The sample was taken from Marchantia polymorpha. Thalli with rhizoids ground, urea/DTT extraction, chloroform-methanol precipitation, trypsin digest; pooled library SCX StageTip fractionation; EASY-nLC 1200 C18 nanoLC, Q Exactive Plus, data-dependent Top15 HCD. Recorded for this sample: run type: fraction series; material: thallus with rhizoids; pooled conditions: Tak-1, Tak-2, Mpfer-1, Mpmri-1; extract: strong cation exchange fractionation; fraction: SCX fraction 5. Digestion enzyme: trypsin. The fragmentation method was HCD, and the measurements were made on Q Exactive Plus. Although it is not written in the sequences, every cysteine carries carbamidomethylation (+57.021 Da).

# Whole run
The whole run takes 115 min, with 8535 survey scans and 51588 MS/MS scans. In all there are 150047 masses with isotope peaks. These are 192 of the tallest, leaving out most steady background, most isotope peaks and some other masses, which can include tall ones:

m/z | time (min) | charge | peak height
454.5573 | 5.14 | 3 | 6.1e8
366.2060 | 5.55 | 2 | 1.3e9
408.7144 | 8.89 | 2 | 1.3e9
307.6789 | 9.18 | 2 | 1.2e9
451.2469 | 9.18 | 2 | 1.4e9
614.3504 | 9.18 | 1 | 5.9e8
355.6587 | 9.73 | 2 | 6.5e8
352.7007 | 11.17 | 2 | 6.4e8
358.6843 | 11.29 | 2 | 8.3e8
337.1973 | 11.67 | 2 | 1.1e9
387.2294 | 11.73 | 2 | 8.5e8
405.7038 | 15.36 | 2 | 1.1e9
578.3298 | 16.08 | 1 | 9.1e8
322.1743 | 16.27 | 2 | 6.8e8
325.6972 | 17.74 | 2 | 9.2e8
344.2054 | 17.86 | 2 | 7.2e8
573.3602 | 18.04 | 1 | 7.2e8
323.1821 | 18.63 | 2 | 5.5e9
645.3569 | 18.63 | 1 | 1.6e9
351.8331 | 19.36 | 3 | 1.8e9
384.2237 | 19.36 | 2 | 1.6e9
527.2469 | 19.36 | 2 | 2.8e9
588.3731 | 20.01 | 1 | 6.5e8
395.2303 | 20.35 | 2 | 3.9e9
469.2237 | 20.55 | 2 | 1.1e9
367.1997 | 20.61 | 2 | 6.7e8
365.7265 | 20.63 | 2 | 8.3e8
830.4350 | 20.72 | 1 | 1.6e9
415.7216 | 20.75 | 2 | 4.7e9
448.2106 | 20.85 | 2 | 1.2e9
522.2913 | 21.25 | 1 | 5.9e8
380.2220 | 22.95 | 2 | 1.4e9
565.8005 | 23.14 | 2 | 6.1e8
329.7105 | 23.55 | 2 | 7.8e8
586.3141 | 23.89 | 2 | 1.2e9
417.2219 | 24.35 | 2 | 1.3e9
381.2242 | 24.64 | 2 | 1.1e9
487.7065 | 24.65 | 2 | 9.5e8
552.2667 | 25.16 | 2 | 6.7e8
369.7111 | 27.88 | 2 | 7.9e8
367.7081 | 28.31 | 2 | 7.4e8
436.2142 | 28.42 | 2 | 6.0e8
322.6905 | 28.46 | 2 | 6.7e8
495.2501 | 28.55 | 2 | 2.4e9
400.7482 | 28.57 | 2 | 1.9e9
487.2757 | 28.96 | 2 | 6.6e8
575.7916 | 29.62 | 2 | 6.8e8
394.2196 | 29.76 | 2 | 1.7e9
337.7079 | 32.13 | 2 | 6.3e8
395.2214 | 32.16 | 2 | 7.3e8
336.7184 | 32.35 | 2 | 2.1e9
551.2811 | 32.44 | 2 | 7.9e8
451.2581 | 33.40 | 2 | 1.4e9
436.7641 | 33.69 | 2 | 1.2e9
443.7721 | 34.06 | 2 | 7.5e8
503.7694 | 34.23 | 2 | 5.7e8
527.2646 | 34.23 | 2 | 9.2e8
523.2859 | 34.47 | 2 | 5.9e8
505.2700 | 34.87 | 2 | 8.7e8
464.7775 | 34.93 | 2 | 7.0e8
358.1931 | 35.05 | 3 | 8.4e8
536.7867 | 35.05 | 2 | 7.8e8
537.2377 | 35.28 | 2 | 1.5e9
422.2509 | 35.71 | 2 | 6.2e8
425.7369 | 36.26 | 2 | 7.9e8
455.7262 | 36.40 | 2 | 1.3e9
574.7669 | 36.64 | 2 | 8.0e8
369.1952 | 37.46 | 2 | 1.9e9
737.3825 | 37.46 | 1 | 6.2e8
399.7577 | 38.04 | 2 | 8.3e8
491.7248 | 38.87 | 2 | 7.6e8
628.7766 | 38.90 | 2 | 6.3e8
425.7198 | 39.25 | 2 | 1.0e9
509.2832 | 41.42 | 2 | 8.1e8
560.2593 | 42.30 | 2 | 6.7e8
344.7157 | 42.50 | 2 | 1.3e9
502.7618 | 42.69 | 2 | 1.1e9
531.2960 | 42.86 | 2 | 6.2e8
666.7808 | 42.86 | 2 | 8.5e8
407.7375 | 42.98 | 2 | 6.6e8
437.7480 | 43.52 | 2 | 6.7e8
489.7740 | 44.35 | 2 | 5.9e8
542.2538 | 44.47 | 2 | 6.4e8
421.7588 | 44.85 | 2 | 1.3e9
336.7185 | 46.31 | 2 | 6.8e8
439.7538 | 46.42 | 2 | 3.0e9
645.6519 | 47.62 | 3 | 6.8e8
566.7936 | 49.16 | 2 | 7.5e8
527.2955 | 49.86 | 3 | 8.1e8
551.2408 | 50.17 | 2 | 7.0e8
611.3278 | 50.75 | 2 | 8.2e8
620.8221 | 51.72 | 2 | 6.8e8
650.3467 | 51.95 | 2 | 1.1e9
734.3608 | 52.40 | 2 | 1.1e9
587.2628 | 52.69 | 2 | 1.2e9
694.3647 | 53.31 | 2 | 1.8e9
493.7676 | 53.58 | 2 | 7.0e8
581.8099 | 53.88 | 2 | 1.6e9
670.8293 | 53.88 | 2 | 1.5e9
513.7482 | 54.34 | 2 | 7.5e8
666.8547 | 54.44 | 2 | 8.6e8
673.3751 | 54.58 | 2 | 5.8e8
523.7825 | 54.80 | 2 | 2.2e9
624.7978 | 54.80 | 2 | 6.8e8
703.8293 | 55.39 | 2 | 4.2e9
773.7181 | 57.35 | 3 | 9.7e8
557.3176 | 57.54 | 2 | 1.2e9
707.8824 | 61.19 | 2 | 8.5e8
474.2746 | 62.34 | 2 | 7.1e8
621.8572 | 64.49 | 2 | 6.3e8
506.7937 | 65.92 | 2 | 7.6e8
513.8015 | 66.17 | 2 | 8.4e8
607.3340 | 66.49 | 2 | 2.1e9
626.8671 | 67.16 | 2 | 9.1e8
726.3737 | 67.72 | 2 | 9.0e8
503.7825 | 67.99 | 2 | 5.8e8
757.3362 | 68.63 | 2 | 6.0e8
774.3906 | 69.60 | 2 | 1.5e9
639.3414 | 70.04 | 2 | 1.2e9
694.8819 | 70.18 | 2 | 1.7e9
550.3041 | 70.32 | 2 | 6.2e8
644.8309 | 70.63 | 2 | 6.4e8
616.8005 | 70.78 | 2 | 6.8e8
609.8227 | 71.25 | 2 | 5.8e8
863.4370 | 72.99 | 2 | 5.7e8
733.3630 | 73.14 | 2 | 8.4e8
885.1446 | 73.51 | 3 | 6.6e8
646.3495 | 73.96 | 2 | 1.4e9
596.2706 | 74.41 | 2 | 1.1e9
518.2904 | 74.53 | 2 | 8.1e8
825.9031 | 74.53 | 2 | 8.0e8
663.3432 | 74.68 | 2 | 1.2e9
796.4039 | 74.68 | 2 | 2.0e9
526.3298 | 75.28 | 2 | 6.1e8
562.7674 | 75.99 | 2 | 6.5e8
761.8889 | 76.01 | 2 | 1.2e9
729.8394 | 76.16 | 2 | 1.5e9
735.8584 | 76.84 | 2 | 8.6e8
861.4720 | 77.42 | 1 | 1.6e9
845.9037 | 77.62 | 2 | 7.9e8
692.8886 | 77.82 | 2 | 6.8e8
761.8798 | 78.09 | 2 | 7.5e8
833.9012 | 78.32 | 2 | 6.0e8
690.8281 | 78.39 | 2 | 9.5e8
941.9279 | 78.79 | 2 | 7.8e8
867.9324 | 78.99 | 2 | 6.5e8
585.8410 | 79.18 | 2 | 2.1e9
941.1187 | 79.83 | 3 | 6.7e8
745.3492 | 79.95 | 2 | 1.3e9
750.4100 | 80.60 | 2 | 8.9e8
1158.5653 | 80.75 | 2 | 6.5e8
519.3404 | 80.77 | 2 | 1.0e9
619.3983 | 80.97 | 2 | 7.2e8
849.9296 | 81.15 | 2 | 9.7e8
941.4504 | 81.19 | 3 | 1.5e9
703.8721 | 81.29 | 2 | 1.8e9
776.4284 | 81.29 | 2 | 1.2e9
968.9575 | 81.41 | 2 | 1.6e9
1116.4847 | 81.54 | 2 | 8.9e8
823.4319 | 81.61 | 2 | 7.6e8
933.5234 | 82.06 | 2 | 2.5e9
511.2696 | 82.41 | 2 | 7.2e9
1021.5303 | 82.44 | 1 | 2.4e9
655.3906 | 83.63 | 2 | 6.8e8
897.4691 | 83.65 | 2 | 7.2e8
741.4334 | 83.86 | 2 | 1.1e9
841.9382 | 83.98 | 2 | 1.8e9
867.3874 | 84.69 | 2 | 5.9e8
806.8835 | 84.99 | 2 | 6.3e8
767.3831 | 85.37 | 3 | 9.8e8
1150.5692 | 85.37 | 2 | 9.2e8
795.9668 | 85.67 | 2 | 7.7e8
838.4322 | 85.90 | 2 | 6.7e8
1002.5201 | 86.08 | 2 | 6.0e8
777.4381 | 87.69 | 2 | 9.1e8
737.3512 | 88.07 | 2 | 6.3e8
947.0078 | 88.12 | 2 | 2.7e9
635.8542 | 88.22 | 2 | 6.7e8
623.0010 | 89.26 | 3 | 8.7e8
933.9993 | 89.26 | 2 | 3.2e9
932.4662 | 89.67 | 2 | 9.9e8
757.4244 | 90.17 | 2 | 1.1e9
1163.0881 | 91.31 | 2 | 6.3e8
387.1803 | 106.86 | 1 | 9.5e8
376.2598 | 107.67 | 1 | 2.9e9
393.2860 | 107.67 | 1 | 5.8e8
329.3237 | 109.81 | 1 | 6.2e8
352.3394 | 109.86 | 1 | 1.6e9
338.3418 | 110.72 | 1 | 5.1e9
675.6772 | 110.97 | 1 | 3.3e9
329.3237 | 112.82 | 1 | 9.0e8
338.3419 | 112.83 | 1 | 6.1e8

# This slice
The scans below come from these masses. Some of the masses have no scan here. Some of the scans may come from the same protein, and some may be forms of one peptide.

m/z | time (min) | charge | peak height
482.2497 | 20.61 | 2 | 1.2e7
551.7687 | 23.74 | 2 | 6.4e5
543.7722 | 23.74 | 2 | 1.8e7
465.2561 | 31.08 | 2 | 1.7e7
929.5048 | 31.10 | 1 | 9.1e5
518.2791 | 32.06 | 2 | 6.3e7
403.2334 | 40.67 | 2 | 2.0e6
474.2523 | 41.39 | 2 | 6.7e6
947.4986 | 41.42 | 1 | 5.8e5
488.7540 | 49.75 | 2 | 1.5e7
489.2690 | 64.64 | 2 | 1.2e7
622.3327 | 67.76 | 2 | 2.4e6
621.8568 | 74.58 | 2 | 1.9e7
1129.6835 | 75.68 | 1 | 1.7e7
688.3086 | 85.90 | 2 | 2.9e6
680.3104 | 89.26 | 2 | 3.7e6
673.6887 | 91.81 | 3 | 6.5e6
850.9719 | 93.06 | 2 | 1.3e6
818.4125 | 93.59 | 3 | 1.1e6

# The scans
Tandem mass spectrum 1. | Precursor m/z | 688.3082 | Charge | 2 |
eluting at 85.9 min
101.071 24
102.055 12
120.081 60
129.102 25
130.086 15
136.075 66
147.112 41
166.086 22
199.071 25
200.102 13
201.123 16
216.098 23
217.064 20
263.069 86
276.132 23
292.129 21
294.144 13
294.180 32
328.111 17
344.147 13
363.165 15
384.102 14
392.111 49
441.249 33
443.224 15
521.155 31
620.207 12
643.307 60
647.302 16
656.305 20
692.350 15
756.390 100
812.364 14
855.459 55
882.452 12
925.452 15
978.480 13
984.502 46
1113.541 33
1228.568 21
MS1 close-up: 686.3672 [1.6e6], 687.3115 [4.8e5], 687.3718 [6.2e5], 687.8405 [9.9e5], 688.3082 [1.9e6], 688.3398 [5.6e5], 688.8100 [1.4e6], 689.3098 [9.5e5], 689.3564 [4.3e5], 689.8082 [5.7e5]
Assignment: M[Oxidation]DEEVLSDFFK
Certainty: firm
Source protein: Exocyst complex component Sec6 (Mp_1g20220, A0AAF6AS71)
Fragment assignments:
101.071 24 [?]
102.055 12 [imm E]
120.081 60 [imm F]
129.102 25 [y1-H2O]
130.086 15 [y1-NH3]
136.075 66 [?]
147.112 41 [y1]
166.086 22 [?]
199.071 25 [b2-CH4SO]
200.102 13 [?]
201.123 16 [LS internal]
216.098 23 [?]
217.064 20 [?]
263.069 86 [b2]
276.132 23 [?]
292.129 21 [?]
294.144 13 [?]
294.180 32 [y2]
328.111 17 [b3-CH4SO]
344.147 13 [?]
363.165 15 [?]
384.102 14 [?]
392.111 49 [b3]
441.249 33 [y3]
443.224 15 [?]
521.155 31 [b4]
620.207 12 [?]
643.307 60 [y5]
647.302 16 [?]
656.305 20 [p-CH4SO++]
692.350 15 [?]
756.390 100 [y6]
812.364 14 [?]
855.459 55 [y7]
882.452 12 [?]
925.452 15 [?]
978.480 13 [?]
984.502 46 [y8]
1113.541 33 [y9]
1228.568 21 [y10]

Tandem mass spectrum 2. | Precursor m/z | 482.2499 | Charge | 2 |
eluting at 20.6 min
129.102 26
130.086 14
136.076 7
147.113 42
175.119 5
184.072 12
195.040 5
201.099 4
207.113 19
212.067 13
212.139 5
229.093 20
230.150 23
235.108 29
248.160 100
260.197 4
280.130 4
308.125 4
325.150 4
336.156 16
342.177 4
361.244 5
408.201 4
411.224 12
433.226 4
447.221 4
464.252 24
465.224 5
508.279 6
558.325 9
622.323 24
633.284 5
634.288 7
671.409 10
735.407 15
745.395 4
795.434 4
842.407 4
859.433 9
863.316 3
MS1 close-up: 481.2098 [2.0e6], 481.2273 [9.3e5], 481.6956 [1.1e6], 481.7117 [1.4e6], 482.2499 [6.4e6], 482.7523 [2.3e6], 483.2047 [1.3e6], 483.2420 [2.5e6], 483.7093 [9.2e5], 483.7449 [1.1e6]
Assignment: NNLNM[Oxidation]TLK
Certainty: firm
Source protein: Exocyst complex component Sec6 (Mp_1g20220, A0AAF6AS71)
Fragment assignments:
129.102 26 [y1-H2O]
130.086 14 [y1-NH3]
136.076 7 [?]
147.113 42 [y1]
175.119 5 [?]
184.072 12 [?]
195.040 5 [?]
201.099 4 [a2]
207.113 19 [?]
212.067 13 [b2-NH3]
212.139 5 [?]
229.093 20 [b2]
230.150 23 [?]
235.108 29 [?]
248.160 100 [?]
260.197 4 [y2]
280.130 4 [?]
308.125 4 [?]
325.150 4 [b3-NH3]
336.156 16 [?]
342.177 4 [b3]
361.244 5 [y3]
408.201 4 [?]
411.224 12 [?]
433.226 4 [?]
447.221 4 [?]
464.252 24 [?]
465.224 5 [?]
508.279 6 [y4]
558.325 9 [y5-CH4SO]
622.323 24 [y5]
633.284 5 [?]
634.288 7 [?]
671.409 10 [y6-CH4SO]
735.407 15 [y6]
745.395 4 [?]
795.434 4 [?]
842.407 4 [?]
859.433 9 [?]
863.316 3 [?]

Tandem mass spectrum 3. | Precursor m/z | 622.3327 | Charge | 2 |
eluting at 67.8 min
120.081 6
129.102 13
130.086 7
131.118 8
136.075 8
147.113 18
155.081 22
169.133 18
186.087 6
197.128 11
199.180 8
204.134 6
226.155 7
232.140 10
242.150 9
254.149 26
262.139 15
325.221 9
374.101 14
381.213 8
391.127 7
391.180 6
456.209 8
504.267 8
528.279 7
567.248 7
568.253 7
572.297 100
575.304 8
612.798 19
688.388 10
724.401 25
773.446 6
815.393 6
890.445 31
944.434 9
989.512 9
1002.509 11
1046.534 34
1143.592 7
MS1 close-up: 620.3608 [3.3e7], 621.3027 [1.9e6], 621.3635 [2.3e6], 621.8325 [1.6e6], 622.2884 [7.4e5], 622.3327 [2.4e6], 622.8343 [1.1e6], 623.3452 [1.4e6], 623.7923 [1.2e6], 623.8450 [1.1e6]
Assignment: VPGVSDLALEDK via the M+1 peak
Certainty: good
Source protein: Metallo-beta-lactamase domain-containing protein (AXG93_3960s1260, A0A176VJW4)
Fragment assignments:
120.081 6 [?]
129.102 13 [y1-H2O]
130.086 7 [y1-NH3]
131.118 8 [?]
136.075 8 [?]
147.113 18 [y1]
155.081 22 [PG internal]
169.133 18 [a2]
186.087 6 [?]
197.128 11 [b2]
199.180 8 [?]
204.134 6 [?]
226.155 7 [a3]
232.140 10 [?]
242.150 9 [?]
254.149 26 [b3]
262.139 15 [y2]
325.221 9 [?]
374.101 14 [?]
381.213 8 [?]
391.127 7 [?]
391.180 6 [y3]
456.209 8 [PGVSD internal]
504.267 8 [y4]
528.279 7 [?]
567.248 7 [?]
568.253 7 [?]
572.297 100 [y11++]
575.304 8 [y5]
612.798 19 [?]
688.388 10 [y6]
724.401 25 [?]
773.446 6 [?]
815.393 6 [?]
890.445 31 [y8]
944.434 9 [?]
989.512 9 [y9]
1002.509 11 [?]
1046.534 34 [y10]
1143.592 7 [y11]

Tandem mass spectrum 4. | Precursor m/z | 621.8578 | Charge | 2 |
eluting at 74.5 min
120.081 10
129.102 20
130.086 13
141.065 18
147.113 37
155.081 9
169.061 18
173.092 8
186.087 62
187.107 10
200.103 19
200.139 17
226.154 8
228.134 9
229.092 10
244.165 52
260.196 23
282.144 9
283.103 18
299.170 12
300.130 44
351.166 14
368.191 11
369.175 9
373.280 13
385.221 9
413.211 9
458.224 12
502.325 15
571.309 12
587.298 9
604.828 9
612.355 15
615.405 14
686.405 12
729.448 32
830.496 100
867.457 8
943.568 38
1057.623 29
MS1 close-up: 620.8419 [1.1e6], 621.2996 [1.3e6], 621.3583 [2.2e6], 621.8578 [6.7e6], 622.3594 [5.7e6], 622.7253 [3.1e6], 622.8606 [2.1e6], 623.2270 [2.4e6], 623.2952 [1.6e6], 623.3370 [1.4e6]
Assignment: ANNLTNIEILK
Certainty: firm
Source protein: Exocyst complex component Sec6 (Mp_1g20220, A0AAF6AS71)
Fragment assignments:
120.081 10 [?]
129.102 20 [y1-H2O]
130.086 13 [y1-NH3]
141.065 18 [?]
147.113 37 [y1]
155.081 9 [?]
169.061 18 [b2-NH3]
173.092 8 [?]
186.087 62 [b2]
187.107 10 [?]
200.103 19 [?]
200.139 17 [NL-CO internal]
226.154 8 [?]
228.134 9 [NL internal]
229.092 10 [NN internal]
244.165 52 [?]
260.196 23 [y2]
282.144 9 [?]
283.103 18 [b3-NH3]
299.170 12 [?]
300.130 44 [b3]
351.166 14 [?]
368.191 11 [?]
369.175 9 [?]
373.280 13 [y3]
385.221 9 [a4]
413.211 9 [b4]
458.224 12 [TNIE internal]
502.325 15 [y4]
571.309 12 [?]
587.298 9 [?]
604.828 9 [?]
612.355 15 [?]
615.405 14 [y5]
686.405 12 [?]
729.448 32 [y6]
830.496 100 [y7]
867.457 8 [?]
943.568 38 [?]
1057.623 29 [y9]

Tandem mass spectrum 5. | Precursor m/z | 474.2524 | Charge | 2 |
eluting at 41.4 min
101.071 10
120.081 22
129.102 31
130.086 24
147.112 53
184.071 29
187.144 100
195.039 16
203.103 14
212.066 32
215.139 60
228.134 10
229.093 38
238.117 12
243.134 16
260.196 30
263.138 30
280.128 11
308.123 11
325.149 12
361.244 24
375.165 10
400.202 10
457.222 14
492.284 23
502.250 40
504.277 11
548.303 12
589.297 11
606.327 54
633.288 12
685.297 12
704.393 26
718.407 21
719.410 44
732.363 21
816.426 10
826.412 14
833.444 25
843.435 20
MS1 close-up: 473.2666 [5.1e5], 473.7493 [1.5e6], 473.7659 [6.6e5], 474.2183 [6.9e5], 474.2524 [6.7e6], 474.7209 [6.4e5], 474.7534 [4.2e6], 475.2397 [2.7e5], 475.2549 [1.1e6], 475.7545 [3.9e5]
Compared with scan 2, this peptide measures about 16.00 Da lighter. Shared peaks include that scan's b2, y1, y2 and y3. Moved by the same mass: that scan's y4 to 492.284, y5 to 606.327, y6 to 719.410.
Assignment: NNLNMTLK
Certainty: firm
Source protein: Exocyst complex component Sec6 (Mp_1g20220, A0AAF6AS71)
Fragment assignments:
101.071 10 [?]
120.081 22 [?]
129.102 31 [y1-H2O]
130.086 24 [y1-NH3]
147.112 53 [y1]
184.071 29 [?]
187.144 100 [?]
195.039 16 [?]
203.103 14 [?]
212.066 32 [b2-NH3]
215.139 60 [?]
228.134 10 [?]
229.093 38 [b2]
238.117 12 [?]
243.134 16 [?]
260.196 30 [y2]
263.138 30 [?]
280.128 11 [?]
308.123 11 [?]
325.149 12 [b3-NH3]
361.244 24 [y3]
375.165 10 [?]
400.202 10 [?]
457.222 14 [?]
492.284 23 [y4]
502.250 40 [?]
504.277 11 [?]
548.303 12 [?]
589.297 11 [y5-NH3]
606.327 54 [y5]
633.288 12 [?]
685.297 12 [?]
704.393 26 [?]
718.407 21 [?]
719.410 44 [y6]
732.363 21 [?]
816.426 10 [y7-NH3]
826.412 14 [?]
833.444 25 [?]
843.435 20 [?]

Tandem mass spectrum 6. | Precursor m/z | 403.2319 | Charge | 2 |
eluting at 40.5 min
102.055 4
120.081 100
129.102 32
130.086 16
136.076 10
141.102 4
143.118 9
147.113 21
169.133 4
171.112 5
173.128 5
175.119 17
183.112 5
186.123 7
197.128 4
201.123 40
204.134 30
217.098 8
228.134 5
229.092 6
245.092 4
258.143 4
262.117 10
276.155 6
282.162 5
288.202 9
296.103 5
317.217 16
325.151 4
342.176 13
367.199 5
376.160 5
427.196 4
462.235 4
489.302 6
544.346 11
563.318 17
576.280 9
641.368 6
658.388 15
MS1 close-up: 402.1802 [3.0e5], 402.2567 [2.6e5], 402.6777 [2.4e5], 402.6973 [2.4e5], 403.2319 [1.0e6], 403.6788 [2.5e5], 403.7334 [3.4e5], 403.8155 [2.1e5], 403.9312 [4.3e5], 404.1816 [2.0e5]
Assignment: FNNLIGK
Certainty: firm
Source protein: Exocyst complex component Sec6 (Mp_1g20220, A0AAF6AS71)
Fragment assignments:
102.055 4 [?]
120.081 100 [imm F]
129.102 32 [y1-H2O]
130.086 16 [y1-NH3]
136.076 10 [?]
141.102 4 [?]
143.118 9 [IG-CO internal]
147.113 21 [y1]
169.133 4 [?]
171.112 5 [IG internal]
173.128 5 [?]
175.119 17 [?]
183.112 5 [?]
186.123 7 [y2-H2O]
197.128 4 [?]
201.123 40 [?]
204.134 30 [y2]
217.098 8 [?]
228.134 5 [NL internal]
229.092 6 [NN internal]
245.092 4 [b2-NH3]
258.143 4 [?]
262.117 10 [b2]
276.155 6 [?]
282.162 5 [?]
288.202 9 [?]
296.103 5 [?]
317.217 16 [y3]
325.151 4 [?]
342.176 13 [NNL internal]
367.199 5 [?]
376.160 5 [b3]
427.196 4 [?]
462.235 4 [?]
489.302 6 [?]
544.346 11 [y5]
563.318 17 [?]
576.280 9 [?]
641.368 6 [?]
658.388 15 [y6]

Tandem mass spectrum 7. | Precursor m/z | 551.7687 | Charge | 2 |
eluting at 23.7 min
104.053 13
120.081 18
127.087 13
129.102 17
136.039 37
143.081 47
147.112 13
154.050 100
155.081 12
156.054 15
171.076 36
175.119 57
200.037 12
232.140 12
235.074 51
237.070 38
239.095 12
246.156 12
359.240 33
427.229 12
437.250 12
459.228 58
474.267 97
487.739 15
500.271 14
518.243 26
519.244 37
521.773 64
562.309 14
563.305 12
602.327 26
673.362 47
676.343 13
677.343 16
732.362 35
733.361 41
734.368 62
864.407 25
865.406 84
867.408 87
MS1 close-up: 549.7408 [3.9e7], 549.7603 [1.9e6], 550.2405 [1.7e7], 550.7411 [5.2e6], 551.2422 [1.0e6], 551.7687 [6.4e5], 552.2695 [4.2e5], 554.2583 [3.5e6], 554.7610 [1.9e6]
Assignment: GAGPM[Oxidation]AQPTTR
Certainty: firm
Source protein: Exocyst complex component Sec6 (Mp_1g20220, A0AAF6AS71)
Fragment assignments:
104.053 13 [imm M]
120.081 18 [?]
127.087 13 [?]
129.102 17 [?]
136.039 37 [?]
143.081 47 [?]
147.112 13 [?]
154.050 100 [?]
155.081 12 [?]
156.054 15 [?]
171.076 36 [?]
175.119 57 [y1]
200.037 12 [?]
232.140 12 [?]
235.074 51 [?]
237.070 38 [?]
239.095 12 [?]
246.156 12 [?]
359.240 33 [?]
427.229 12 [y8-CH4SO++]
437.250 12 [?]
459.228 58 [y8++]
474.267 97 [y4]
487.739 15 [y9++]
500.271 14 [?]
518.243 26 [?]
519.244 37 [?]
521.773 64 [?]
562.309 14 [?]
563.305 12 [?]
602.327 26 [y5]
673.362 47 [y6]
676.343 13 [?]
677.343 16 [?]
732.362 35 [?]
733.361 41 [?]
734.368 62 [?]
864.407 25 [?]
865.406 84 [?]
867.408 87 [?]

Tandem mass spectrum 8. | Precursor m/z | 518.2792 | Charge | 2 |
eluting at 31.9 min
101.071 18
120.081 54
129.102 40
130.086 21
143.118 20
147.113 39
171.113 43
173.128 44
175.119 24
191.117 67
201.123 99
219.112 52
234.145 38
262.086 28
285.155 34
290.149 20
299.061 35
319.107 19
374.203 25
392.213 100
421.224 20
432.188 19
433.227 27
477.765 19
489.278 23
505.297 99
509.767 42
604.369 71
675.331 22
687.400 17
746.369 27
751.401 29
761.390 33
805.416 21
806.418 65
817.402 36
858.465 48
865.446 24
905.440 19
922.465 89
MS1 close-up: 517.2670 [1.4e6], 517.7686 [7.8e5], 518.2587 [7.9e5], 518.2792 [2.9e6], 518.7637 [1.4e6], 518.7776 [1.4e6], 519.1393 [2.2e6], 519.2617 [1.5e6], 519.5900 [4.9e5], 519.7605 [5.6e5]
Assignment: LGNM[Oxidation]VLGTSK
Certainty: firm
Source protein: formate--tetrahydrofolate ligase (Mp_7g15390, A0AAF6BZV5)
Fragment assignments:
101.071 18 [?]
120.081 54 [?]
129.102 40 [y1-H2O]
130.086 21 [y1-NH3]
143.118 20 [a2]
147.113 39 [y1]
171.113 43 [b2]
173.128 44 [?]
175.119 24 [?]
191.117 67 [?]
201.123 99 [?]
219.112 52 [?]
234.145 38 [y2]
262.086 28 [NM[Oxidation] internal]
285.155 34 [b3]
290.149 20 [?]
299.061 35 [?]
319.107 19 [GNM[Oxidation] internal]
374.203 25 [y4-H2O]
392.213 100 [y4]
421.224 20 [?]
432.188 19 [b4]
433.227 27 [y8++]
477.765 19 [?]
489.278 23 [?]
505.297 99 [y5]
509.767 42 [p-NH3++]
604.369 71 [y6]
675.331 22 [?]
687.400 17 [y7-CH4SO]
746.369 27 [?]
751.401 29 [y7]
761.390 33 [?]
805.416 21 [?]
806.418 65 [?]
817.402 36 [?]
858.465 48 [y9-CH4SO]
865.446 24 [y8]
905.440 19 [y9-NH3]
922.465 89 [y9]

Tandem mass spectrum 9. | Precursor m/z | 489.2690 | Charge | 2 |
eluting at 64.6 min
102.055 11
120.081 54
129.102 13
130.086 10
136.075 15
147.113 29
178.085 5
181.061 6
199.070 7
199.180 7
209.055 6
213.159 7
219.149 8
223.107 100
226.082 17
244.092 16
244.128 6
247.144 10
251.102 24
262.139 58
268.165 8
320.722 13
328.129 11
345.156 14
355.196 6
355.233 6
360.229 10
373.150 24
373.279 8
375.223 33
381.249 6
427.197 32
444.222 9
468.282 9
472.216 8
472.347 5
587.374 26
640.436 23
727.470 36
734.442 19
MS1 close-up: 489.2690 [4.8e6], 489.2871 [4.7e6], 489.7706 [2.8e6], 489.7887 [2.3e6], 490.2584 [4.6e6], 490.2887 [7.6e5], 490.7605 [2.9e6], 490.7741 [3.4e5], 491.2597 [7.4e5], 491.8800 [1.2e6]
Assignment: ENFVLIDK
Certainty: firm
Source protein: Exocyst complex component Sec6 (Mp_1g20220, A0AAF6AS71)
Fragment assignments:
102.055 11 [a1]
120.081 54 [imm F]
129.102 13 [y1-H2O]
130.086 10 [y1-NH3]
136.075 15 [?]
147.113 29 [y1]
178.085 5 [?]
181.061 6 [?]
199.070 7 [?]
199.180 7 [?]
209.055 6 [?]
213.159 7 [VL internal]
219.149 8 [FV-CO internal]
223.107 100 [?]
226.082 17 [b2-H2O]
244.092 16 [b2]
244.128 6 [y2-H2O]
247.144 10 [FV internal]
251.102 24 [?]
262.139 58 [y2]
268.165 8 [?]
320.722 13 [?]
328.129 11 [?]
345.156 14 [?]
355.196 6 [?]
355.233 6 [?]
360.229 10 [FVL internal]
373.150 24 [b3-H2O]
373.279 8 [?]
375.223 33 [y3]
381.249 6 [?]
427.197 32 [?]
444.222 9 [?]
468.282 9 [?]
472.216 8 [b4-H2O]
472.347 5 [?]
587.374 26 [y5]
640.436 23 [?]
727.470 36 [?]
734.442 19 [y6]

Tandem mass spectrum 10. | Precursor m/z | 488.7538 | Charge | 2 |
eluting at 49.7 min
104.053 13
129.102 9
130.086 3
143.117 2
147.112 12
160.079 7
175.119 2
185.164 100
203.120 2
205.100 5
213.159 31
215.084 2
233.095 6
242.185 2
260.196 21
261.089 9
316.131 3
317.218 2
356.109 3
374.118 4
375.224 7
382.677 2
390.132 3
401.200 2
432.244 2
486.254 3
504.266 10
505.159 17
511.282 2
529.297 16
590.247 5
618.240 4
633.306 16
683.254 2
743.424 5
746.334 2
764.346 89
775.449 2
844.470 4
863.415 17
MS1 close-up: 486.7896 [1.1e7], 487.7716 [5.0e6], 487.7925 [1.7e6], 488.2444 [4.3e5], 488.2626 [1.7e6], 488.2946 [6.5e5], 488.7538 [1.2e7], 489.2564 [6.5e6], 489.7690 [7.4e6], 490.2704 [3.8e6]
Assignment: LVMEEDLK
Certainty: firm
Source protein: Exocyst complex component Sec6 (Mp_1g20220, A0AAF6AS71)
Fragment assignments:
104.053 13 [imm M]
129.102 9 [y1-H2O]
130.086 3 [y1-NH3]
143.117 2 [?]
147.112 12 [y1]
160.079 7 [?]
175.119 2 [?]
185.164 100 [a2]
203.120 2 [?]
205.100 5 [?]
213.159 31 [b2]
215.084 2 [?]
233.095 6 [ME-CO internal]
242.185 2 [y2-H2O]
260.196 21 [y2]
261.089 9 [ME internal]
316.131 3 [?]
317.218 2 [?]
356.109 3 [EED-H2O internal]
374.118 4 [EED internal]
375.224 7 [y3]
382.677 2 [y6++]
390.132 3 [MEE internal]
401.200 2 [?]
432.244 2 [?]
486.254 3 [y4-H2O]
504.266 10 [y4]
505.159 17 [MEED internal]
511.282 2 [?]
529.297 16 [?]
590.247 5 [?]
618.240 4 [?]
633.306 16 [y5]
683.254 2 [?]
743.424 5 [?]
746.334 2 [y6-H2O]
764.346 89 [y6]
775.449 2 [?]
844.470 4 [?]
863.415 17 [y7]

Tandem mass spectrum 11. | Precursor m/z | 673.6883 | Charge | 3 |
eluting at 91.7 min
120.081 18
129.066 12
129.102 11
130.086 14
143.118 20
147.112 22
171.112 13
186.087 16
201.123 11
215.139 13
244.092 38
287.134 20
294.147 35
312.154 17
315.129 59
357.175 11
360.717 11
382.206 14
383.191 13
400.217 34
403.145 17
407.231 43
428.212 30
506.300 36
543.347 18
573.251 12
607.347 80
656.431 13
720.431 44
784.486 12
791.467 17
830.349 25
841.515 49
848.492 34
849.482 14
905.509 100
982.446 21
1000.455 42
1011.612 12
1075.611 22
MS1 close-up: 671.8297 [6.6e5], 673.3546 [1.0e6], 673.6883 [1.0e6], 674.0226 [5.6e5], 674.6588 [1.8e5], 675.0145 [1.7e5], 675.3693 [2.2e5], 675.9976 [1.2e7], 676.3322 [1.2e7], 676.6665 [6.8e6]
Assignment: AGDAITADDLGIGGALTVLM[Oxidation]K via the M+1 peak
Certainty: firm
Source protein: formate--tetrahydrofolate ligase (Mp_7g15390, A0AAF6BZV5)
Fragment assignments:
120.081 18 [?]
129.066 12 [b2]
129.102 11 [y1-H2O]
130.086 14 [y1-NH3]
143.118 20 [LG-CO internal]
147.112 22 [y1]
171.112 13 [LG internal]
186.087 16 [GGA internal]
201.123 11 [TV internal]
215.139 13 [IT internal]
244.092 38 [b3]
287.134 20 [a4]
294.147 35 [y2]
312.154 17 [?]
315.129 59 [b4]
357.175 11 [GDAI internal]
360.717 11 [y6++]
382.206 14 [?]
383.191 13 [?]
400.217 34 [a5]
403.145 17 [TADD internal]
407.231 43 [y3]
428.212 30 [b5]
506.300 36 [y4]
543.347 18 [y5-CH4SO]
573.251 12 [?]
607.347 80 [y5]
656.431 13 [y6-CH4SO]
720.431 44 [y6]
784.486 12 [y8-CH4SO]
791.467 17 [y7]
830.349 25 [b9]
841.515 49 [y9-CH4SO]
848.492 34 [y8]
849.482 14 [?]
905.509 100 [y9]
982.446 21 [b11-H2O]
1000.455 42 [b11]
1011.612 12 [y11-CH4SO]
1075.611 22 [y11]

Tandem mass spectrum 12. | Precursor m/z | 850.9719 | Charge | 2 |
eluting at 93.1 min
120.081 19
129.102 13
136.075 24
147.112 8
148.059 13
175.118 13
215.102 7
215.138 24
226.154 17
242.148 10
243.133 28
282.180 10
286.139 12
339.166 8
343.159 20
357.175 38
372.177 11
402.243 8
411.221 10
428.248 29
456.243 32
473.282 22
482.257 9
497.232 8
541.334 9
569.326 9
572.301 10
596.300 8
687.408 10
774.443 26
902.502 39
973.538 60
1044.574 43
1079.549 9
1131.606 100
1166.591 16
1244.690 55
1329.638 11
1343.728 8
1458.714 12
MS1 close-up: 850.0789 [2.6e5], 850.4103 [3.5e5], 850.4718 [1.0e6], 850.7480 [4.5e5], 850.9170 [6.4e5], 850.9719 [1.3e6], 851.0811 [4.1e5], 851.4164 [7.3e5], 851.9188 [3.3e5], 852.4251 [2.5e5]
Assignment: AGIDVLSAAQSTIANLR via the M+1 peak
Certainty: firm
Source protein: Exocyst complex component Sec6 (Mp_1g20220, A0AAF6AS71)
Fragment assignments:
120.081 19 [?]
129.102 13 [?]
136.075 24 [?]
147.112 8 [?]
148.059 13 [?]
175.118 13 [y1]
215.102 7 [DV internal]
215.138 24 [TI internal]
226.154 17 [?]
242.148 10 [b3]
243.133 28 [?]
282.180 10 [?]
286.139 12 [GID internal]
339.166 8 [b4-H2O]
343.159 20 [?]
357.175 38 [b4]
372.177 11 [?]
402.243 8 [y3]
411.221 10 [?]
428.248 29 [a5]
456.243 32 [b5]
473.282 22 [y4]
482.257 9 [?]
497.232 8 [?]
541.334 9 [a6]
569.326 9 [b6]
572.301 10 [?]
596.300 8 [?]
687.408 10 [y6]
774.443 26 [y7]
902.502 39 [y8]
973.538 60 [y9]
1044.574 43 [y10]
1079.549 9 [?]
1131.606 100 [y11]
1166.591 16 [?]
1244.690 55 [y12]
1329.638 11 [?]
1343.728 8 [?]
1458.714 12 [?]

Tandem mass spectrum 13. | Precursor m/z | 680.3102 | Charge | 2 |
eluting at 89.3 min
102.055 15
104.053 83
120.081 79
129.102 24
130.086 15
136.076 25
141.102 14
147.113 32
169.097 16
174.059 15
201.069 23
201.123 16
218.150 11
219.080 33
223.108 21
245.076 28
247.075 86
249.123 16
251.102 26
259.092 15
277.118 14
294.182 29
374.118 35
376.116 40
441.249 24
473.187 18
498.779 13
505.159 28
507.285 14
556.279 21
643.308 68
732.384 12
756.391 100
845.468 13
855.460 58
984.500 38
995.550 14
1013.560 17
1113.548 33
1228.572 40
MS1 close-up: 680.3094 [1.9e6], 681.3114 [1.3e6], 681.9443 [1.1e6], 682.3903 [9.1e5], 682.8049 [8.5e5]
Against scan 1, the neutral mass is about 16.00 Da lighter. Recurring here: that scan's y2, y3, y5, y6, y7, y8, y9 and y10. Shifted by that mass: that scan's b2 to 247.075, b3 to 376.116, b4 to 505.159.
Assignment: MDEEVLSDFFK
Certainty: firm
Source protein: Exocyst complex component Sec6 (Mp_1g20220, A0AAF6AS71)
Fragment assignments:
102.055 15 [imm E]
104.053 83 [imm M]
120.081 79 [imm F]
129.102 24 [y1-H2O]
130.086 15 [y1-NH3]
136.076 25 [?]
141.102 14 [?]
147.113 32 [y1]
169.097 16 [?]
174.059 15 [?]
201.069 23 [?]
201.123 16 [LS internal]
218.150 11 [?]
219.080 33 [a2]
223.108 21 [?]
245.076 28 [DE internal]
247.075 86 [b2]
249.123 16 [?]
251.102 26 [?]
259.092 15 [EE internal]
277.118 14 [?]
294.182 29 [y2]
374.118 35 [DEE internal]
376.116 40 [b3]
441.249 24 [y3]
473.187 18 [DEEV internal]
498.779 13 [?]
505.159 28 [b4]
507.285 14 [?]
556.279 21 [y4]
643.308 68 [y5]
732.384 12 [?]
756.391 100 [y6]
845.468 13 [?]
855.460 58 [y7]
984.500 38 [y8]
995.550 14 [?]
1013.560 17 [?]
1113.548 33 [y9]
1228.572 40 [y10]

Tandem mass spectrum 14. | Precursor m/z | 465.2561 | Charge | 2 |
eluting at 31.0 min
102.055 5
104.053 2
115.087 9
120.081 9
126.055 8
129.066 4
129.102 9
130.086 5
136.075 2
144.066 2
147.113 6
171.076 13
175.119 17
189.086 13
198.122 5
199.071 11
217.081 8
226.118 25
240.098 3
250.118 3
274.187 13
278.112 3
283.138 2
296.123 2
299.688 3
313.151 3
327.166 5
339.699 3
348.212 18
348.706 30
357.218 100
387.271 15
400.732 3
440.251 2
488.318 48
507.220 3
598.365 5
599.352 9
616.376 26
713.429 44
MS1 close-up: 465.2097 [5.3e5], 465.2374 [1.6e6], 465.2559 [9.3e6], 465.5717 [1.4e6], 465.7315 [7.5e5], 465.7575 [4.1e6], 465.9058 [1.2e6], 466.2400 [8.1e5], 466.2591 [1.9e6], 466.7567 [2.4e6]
Assignment: ESPQTLVR
Certainty: firm
Source protein: Exocyst complex component Sec6 (Mp_1g20220, A0AAF6AS71)
Fragment assignments:
102.055 5 [a1]
104.053 2 [?]
115.087 9 [?]
120.081 9 [?]
126.055 8 [?]
129.066 4 [?]
129.102 9 [?]
130.086 5 [?]
136.075 2 [?]
144.066 2 [?]
147.113 6 [?]
171.076 13 [?]
175.119 17 [y1]
189.086 13 [a2]
198.122 5 [PQ-CO internal]
199.071 11 [b2-H2O]
217.081 8 [b2]
226.118 25 [PQ internal]
240.098 3 [?]
250.118 3 [?]
274.187 13 [y2]
278.112 3 [?]
283.138 2 [?]
296.123 2 [b3-H2O]
299.688 3 [y5-H2O++]
313.151 3 [SPQ internal]
327.166 5 [PQT internal]
339.699 3 [?]
348.212 18 [y6-H2O++]
348.706 30 [y6-NH3++]
357.218 100 [y6++]
387.271 15 [y3]
400.732 3 [y7++]
440.251 2 [PQTL internal]
488.318 48 [y4]
507.220 3 [?]
598.365 5 [y5-H2O]
599.352 9 [y5-NH3]
616.376 26 [y5]
713.429 44 [y6]

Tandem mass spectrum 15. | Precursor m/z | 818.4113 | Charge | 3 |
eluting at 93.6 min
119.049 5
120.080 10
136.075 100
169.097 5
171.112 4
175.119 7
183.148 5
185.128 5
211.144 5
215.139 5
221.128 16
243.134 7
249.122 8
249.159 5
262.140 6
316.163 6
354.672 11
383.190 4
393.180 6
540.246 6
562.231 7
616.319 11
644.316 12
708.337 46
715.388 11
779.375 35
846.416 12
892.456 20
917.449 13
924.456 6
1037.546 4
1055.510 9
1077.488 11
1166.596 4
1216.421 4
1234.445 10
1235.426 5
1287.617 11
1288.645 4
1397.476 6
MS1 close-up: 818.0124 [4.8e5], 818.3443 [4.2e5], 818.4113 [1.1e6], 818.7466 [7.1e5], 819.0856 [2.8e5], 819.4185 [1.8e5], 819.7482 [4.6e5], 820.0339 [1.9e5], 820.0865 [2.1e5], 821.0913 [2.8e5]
Assignment: LEEPVADIGLEPLCAMVNNNVR
Certainty: good
Source protein: Exocyst complex component Sec6 (Mp_1g20220, A0AAF6AS71)
Fragment assignments:
119.049 5 [?]
120.080 10 [?]
136.075 100 [?]
169.097 5 [?]
171.112 4 [?]
175.119 7 [y1]
183.148 5 [?]
185.128 5 [?]
211.144 5 [?]
215.139 5 [a2]
221.128 16 [?]
243.134 7 [b2]
249.122 8 [?]
249.159 5 [?]
262.140 6 [?]
316.163 6 [?]
354.672 11 [?]
383.190 4 [PVAD internal]
393.180 6 [?]
540.246 6 [?]
562.231 7 [?]
616.319 11 [y5]
644.316 12 [y11++]
708.337 46 [?]
715.388 11 [y6]
779.375 35 [?]
846.416 12 [y7]
892.456 20 [?]
917.449 13 [y8]
924.456 6 [b9]
1037.546 4 [b10]
1055.510 9 [?]
1077.488 11 [y9]
1166.596 4 [b11]
1216.421 4 [?]
1234.445 10 [?]
1235.426 5 [?]
1287.617 11 [y11]
1288.645 4 [?]
1397.476 6 [?]

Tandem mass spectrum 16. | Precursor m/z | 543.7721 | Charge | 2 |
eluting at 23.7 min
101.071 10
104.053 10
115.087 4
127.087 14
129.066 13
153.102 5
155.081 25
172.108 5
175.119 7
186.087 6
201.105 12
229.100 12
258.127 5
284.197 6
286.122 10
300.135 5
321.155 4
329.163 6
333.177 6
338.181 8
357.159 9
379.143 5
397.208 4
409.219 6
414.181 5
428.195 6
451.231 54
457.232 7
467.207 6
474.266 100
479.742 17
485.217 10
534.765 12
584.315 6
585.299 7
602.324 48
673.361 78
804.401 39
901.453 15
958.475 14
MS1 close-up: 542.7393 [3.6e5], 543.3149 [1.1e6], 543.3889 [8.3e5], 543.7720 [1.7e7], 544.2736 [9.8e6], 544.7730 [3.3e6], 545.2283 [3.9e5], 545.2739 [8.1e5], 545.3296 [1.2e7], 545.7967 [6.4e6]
Compared with scan 7, the neutral mass is about 15.99 Da lighter. Recurring here: that scan's y1, y4, y5 and y6. Shifted by that mass, divided by the ion's charge: scan 7's y8++ to 451.231, y9++ to 479.742.
Assignment: GAGPMAQPTTR
Certainty: firm
Source protein: Exocyst complex component Sec6 (Mp_1g20220, A0AAF6AS71)
Fragment assignments:
101.071 10 [a2]
104.053 10 [imm M]
115.087 4 [?]
127.087 14 [GP-CO internal]
129.066 13 [b2]
153.102 5 [?]
155.081 25 [GP internal]
172.108 5 [?]
175.119 7 [y1]
186.087 6 [b3]
201.105 12 [PM-CO internal]
229.100 12 [PM internal]
258.127 5 [?]
284.197 6 [?]
286.122 10 [GPM internal]
300.135 5 [PMA internal]
321.155 4 [?]
329.163 6 [?]
333.177 6 [?]
338.181 8 [?]
357.159 9 [AGPM internal]
379.143 5 [?]
397.208 4 [?]
409.219 6 [?]
414.181 5 [b5]
428.195 6 [PMAQ internal]
451.231 54 [y8++]
457.232 7 [?]
467.207 6 [b6-H2O]
474.266 100 [y4]
479.742 17 [y9++]
485.217 10 [b6]
534.765 12 [p-H2O++]
584.315 6 [y5-H2O]
585.299 7 [y5-NH3]
602.324 48 [y5]
673.361 78 [y6]
804.401 39 [y7]
901.453 15 [y8]
958.475 14 [y9]

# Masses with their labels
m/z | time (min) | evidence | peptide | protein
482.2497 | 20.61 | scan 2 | NNLNM[Oxidation]TLK | Exocyst complex component Sec6 (A0AAF6AS71)
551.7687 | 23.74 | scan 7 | GAGPM[Oxidation]AQPTTR | Exocyst complex component Sec6 (A0AAF6AS71)
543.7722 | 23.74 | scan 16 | GAGPMAQPTTR | Exocyst complex component Sec6 (A0AAF6AS71)
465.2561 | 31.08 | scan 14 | ESPQTLVR | Exocyst complex component Sec6 (A0AAF6AS71)
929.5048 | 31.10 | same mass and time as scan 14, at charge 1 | ESPQTLVR | Exocyst complex component Sec6 (A0AAF6AS71)
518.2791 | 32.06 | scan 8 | LGNM[Oxidation]VLGTSK | formate--tetrahydrofolate ligase (A0AAF6BZV5)
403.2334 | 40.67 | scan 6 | FNNLIGK | Exocyst complex component Sec6 (A0AAF6AS71)
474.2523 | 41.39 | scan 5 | NNLNMTLK | Exocyst complex component Sec6 (A0AAF6AS71)
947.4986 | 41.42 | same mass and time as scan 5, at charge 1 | NNLNMTLK | Exocyst complex component Sec6 (A0AAF6AS71)
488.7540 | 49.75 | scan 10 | LVMEEDLK | Exocyst complex component Sec6 (A0AAF6AS71)
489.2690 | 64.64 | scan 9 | ENFVLIDK | Exocyst complex component Sec6 (A0AAF6AS71)
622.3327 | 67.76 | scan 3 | VPGVSDLALEDK via the M+1 peak | Metallo-beta-lactamase domain-containing protein (A0A176VJW4)
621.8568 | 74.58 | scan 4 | ANNLTNIEILK | Exocyst complex component Sec6 (A0AAF6AS71)
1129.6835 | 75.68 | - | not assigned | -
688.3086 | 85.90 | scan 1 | M[Oxidation]DEEVLSDFFK | Exocyst complex component Sec6 (A0AAF6AS71)
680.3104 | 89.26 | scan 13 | MDEEVLSDFFK | Exocyst complex component Sec6 (A0AAF6AS71)
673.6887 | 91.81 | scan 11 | AGDAITADDLGIGGALTVLM[Oxidation]K via the M+1 peak | formate--tetrahydrofolate ligase (A0AAF6BZV5)
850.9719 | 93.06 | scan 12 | AGIDVLSAAQSTIANLR via the M+1 peak | Exocyst complex component Sec6 (A0AAF6AS71)
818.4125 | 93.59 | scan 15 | LEEPVADIGLEPLCAMVNNNVR | Exocyst complex component Sec6 (A0AAF6AS71)

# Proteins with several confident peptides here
- Scans 1, 2, 4, 5, 6, 7, 9, 10, 12, 13, 14, 15 and 16: 10 peptides of Exocyst complex component Sec6 (Mp_1g20220, A0AAF6AS71). These scans cover residues 62-86, 109-116, 203-210, 234-244, 295-309, 362-372, 492-513 and 644-654 of its 763 residues.
- Scans 8 and 11: 2 peptides of formate--tetrahydrofolate ligase (Mp_7g15390, A0AAF6BZV5). These scans cover residues 285-315 of its 634 residues.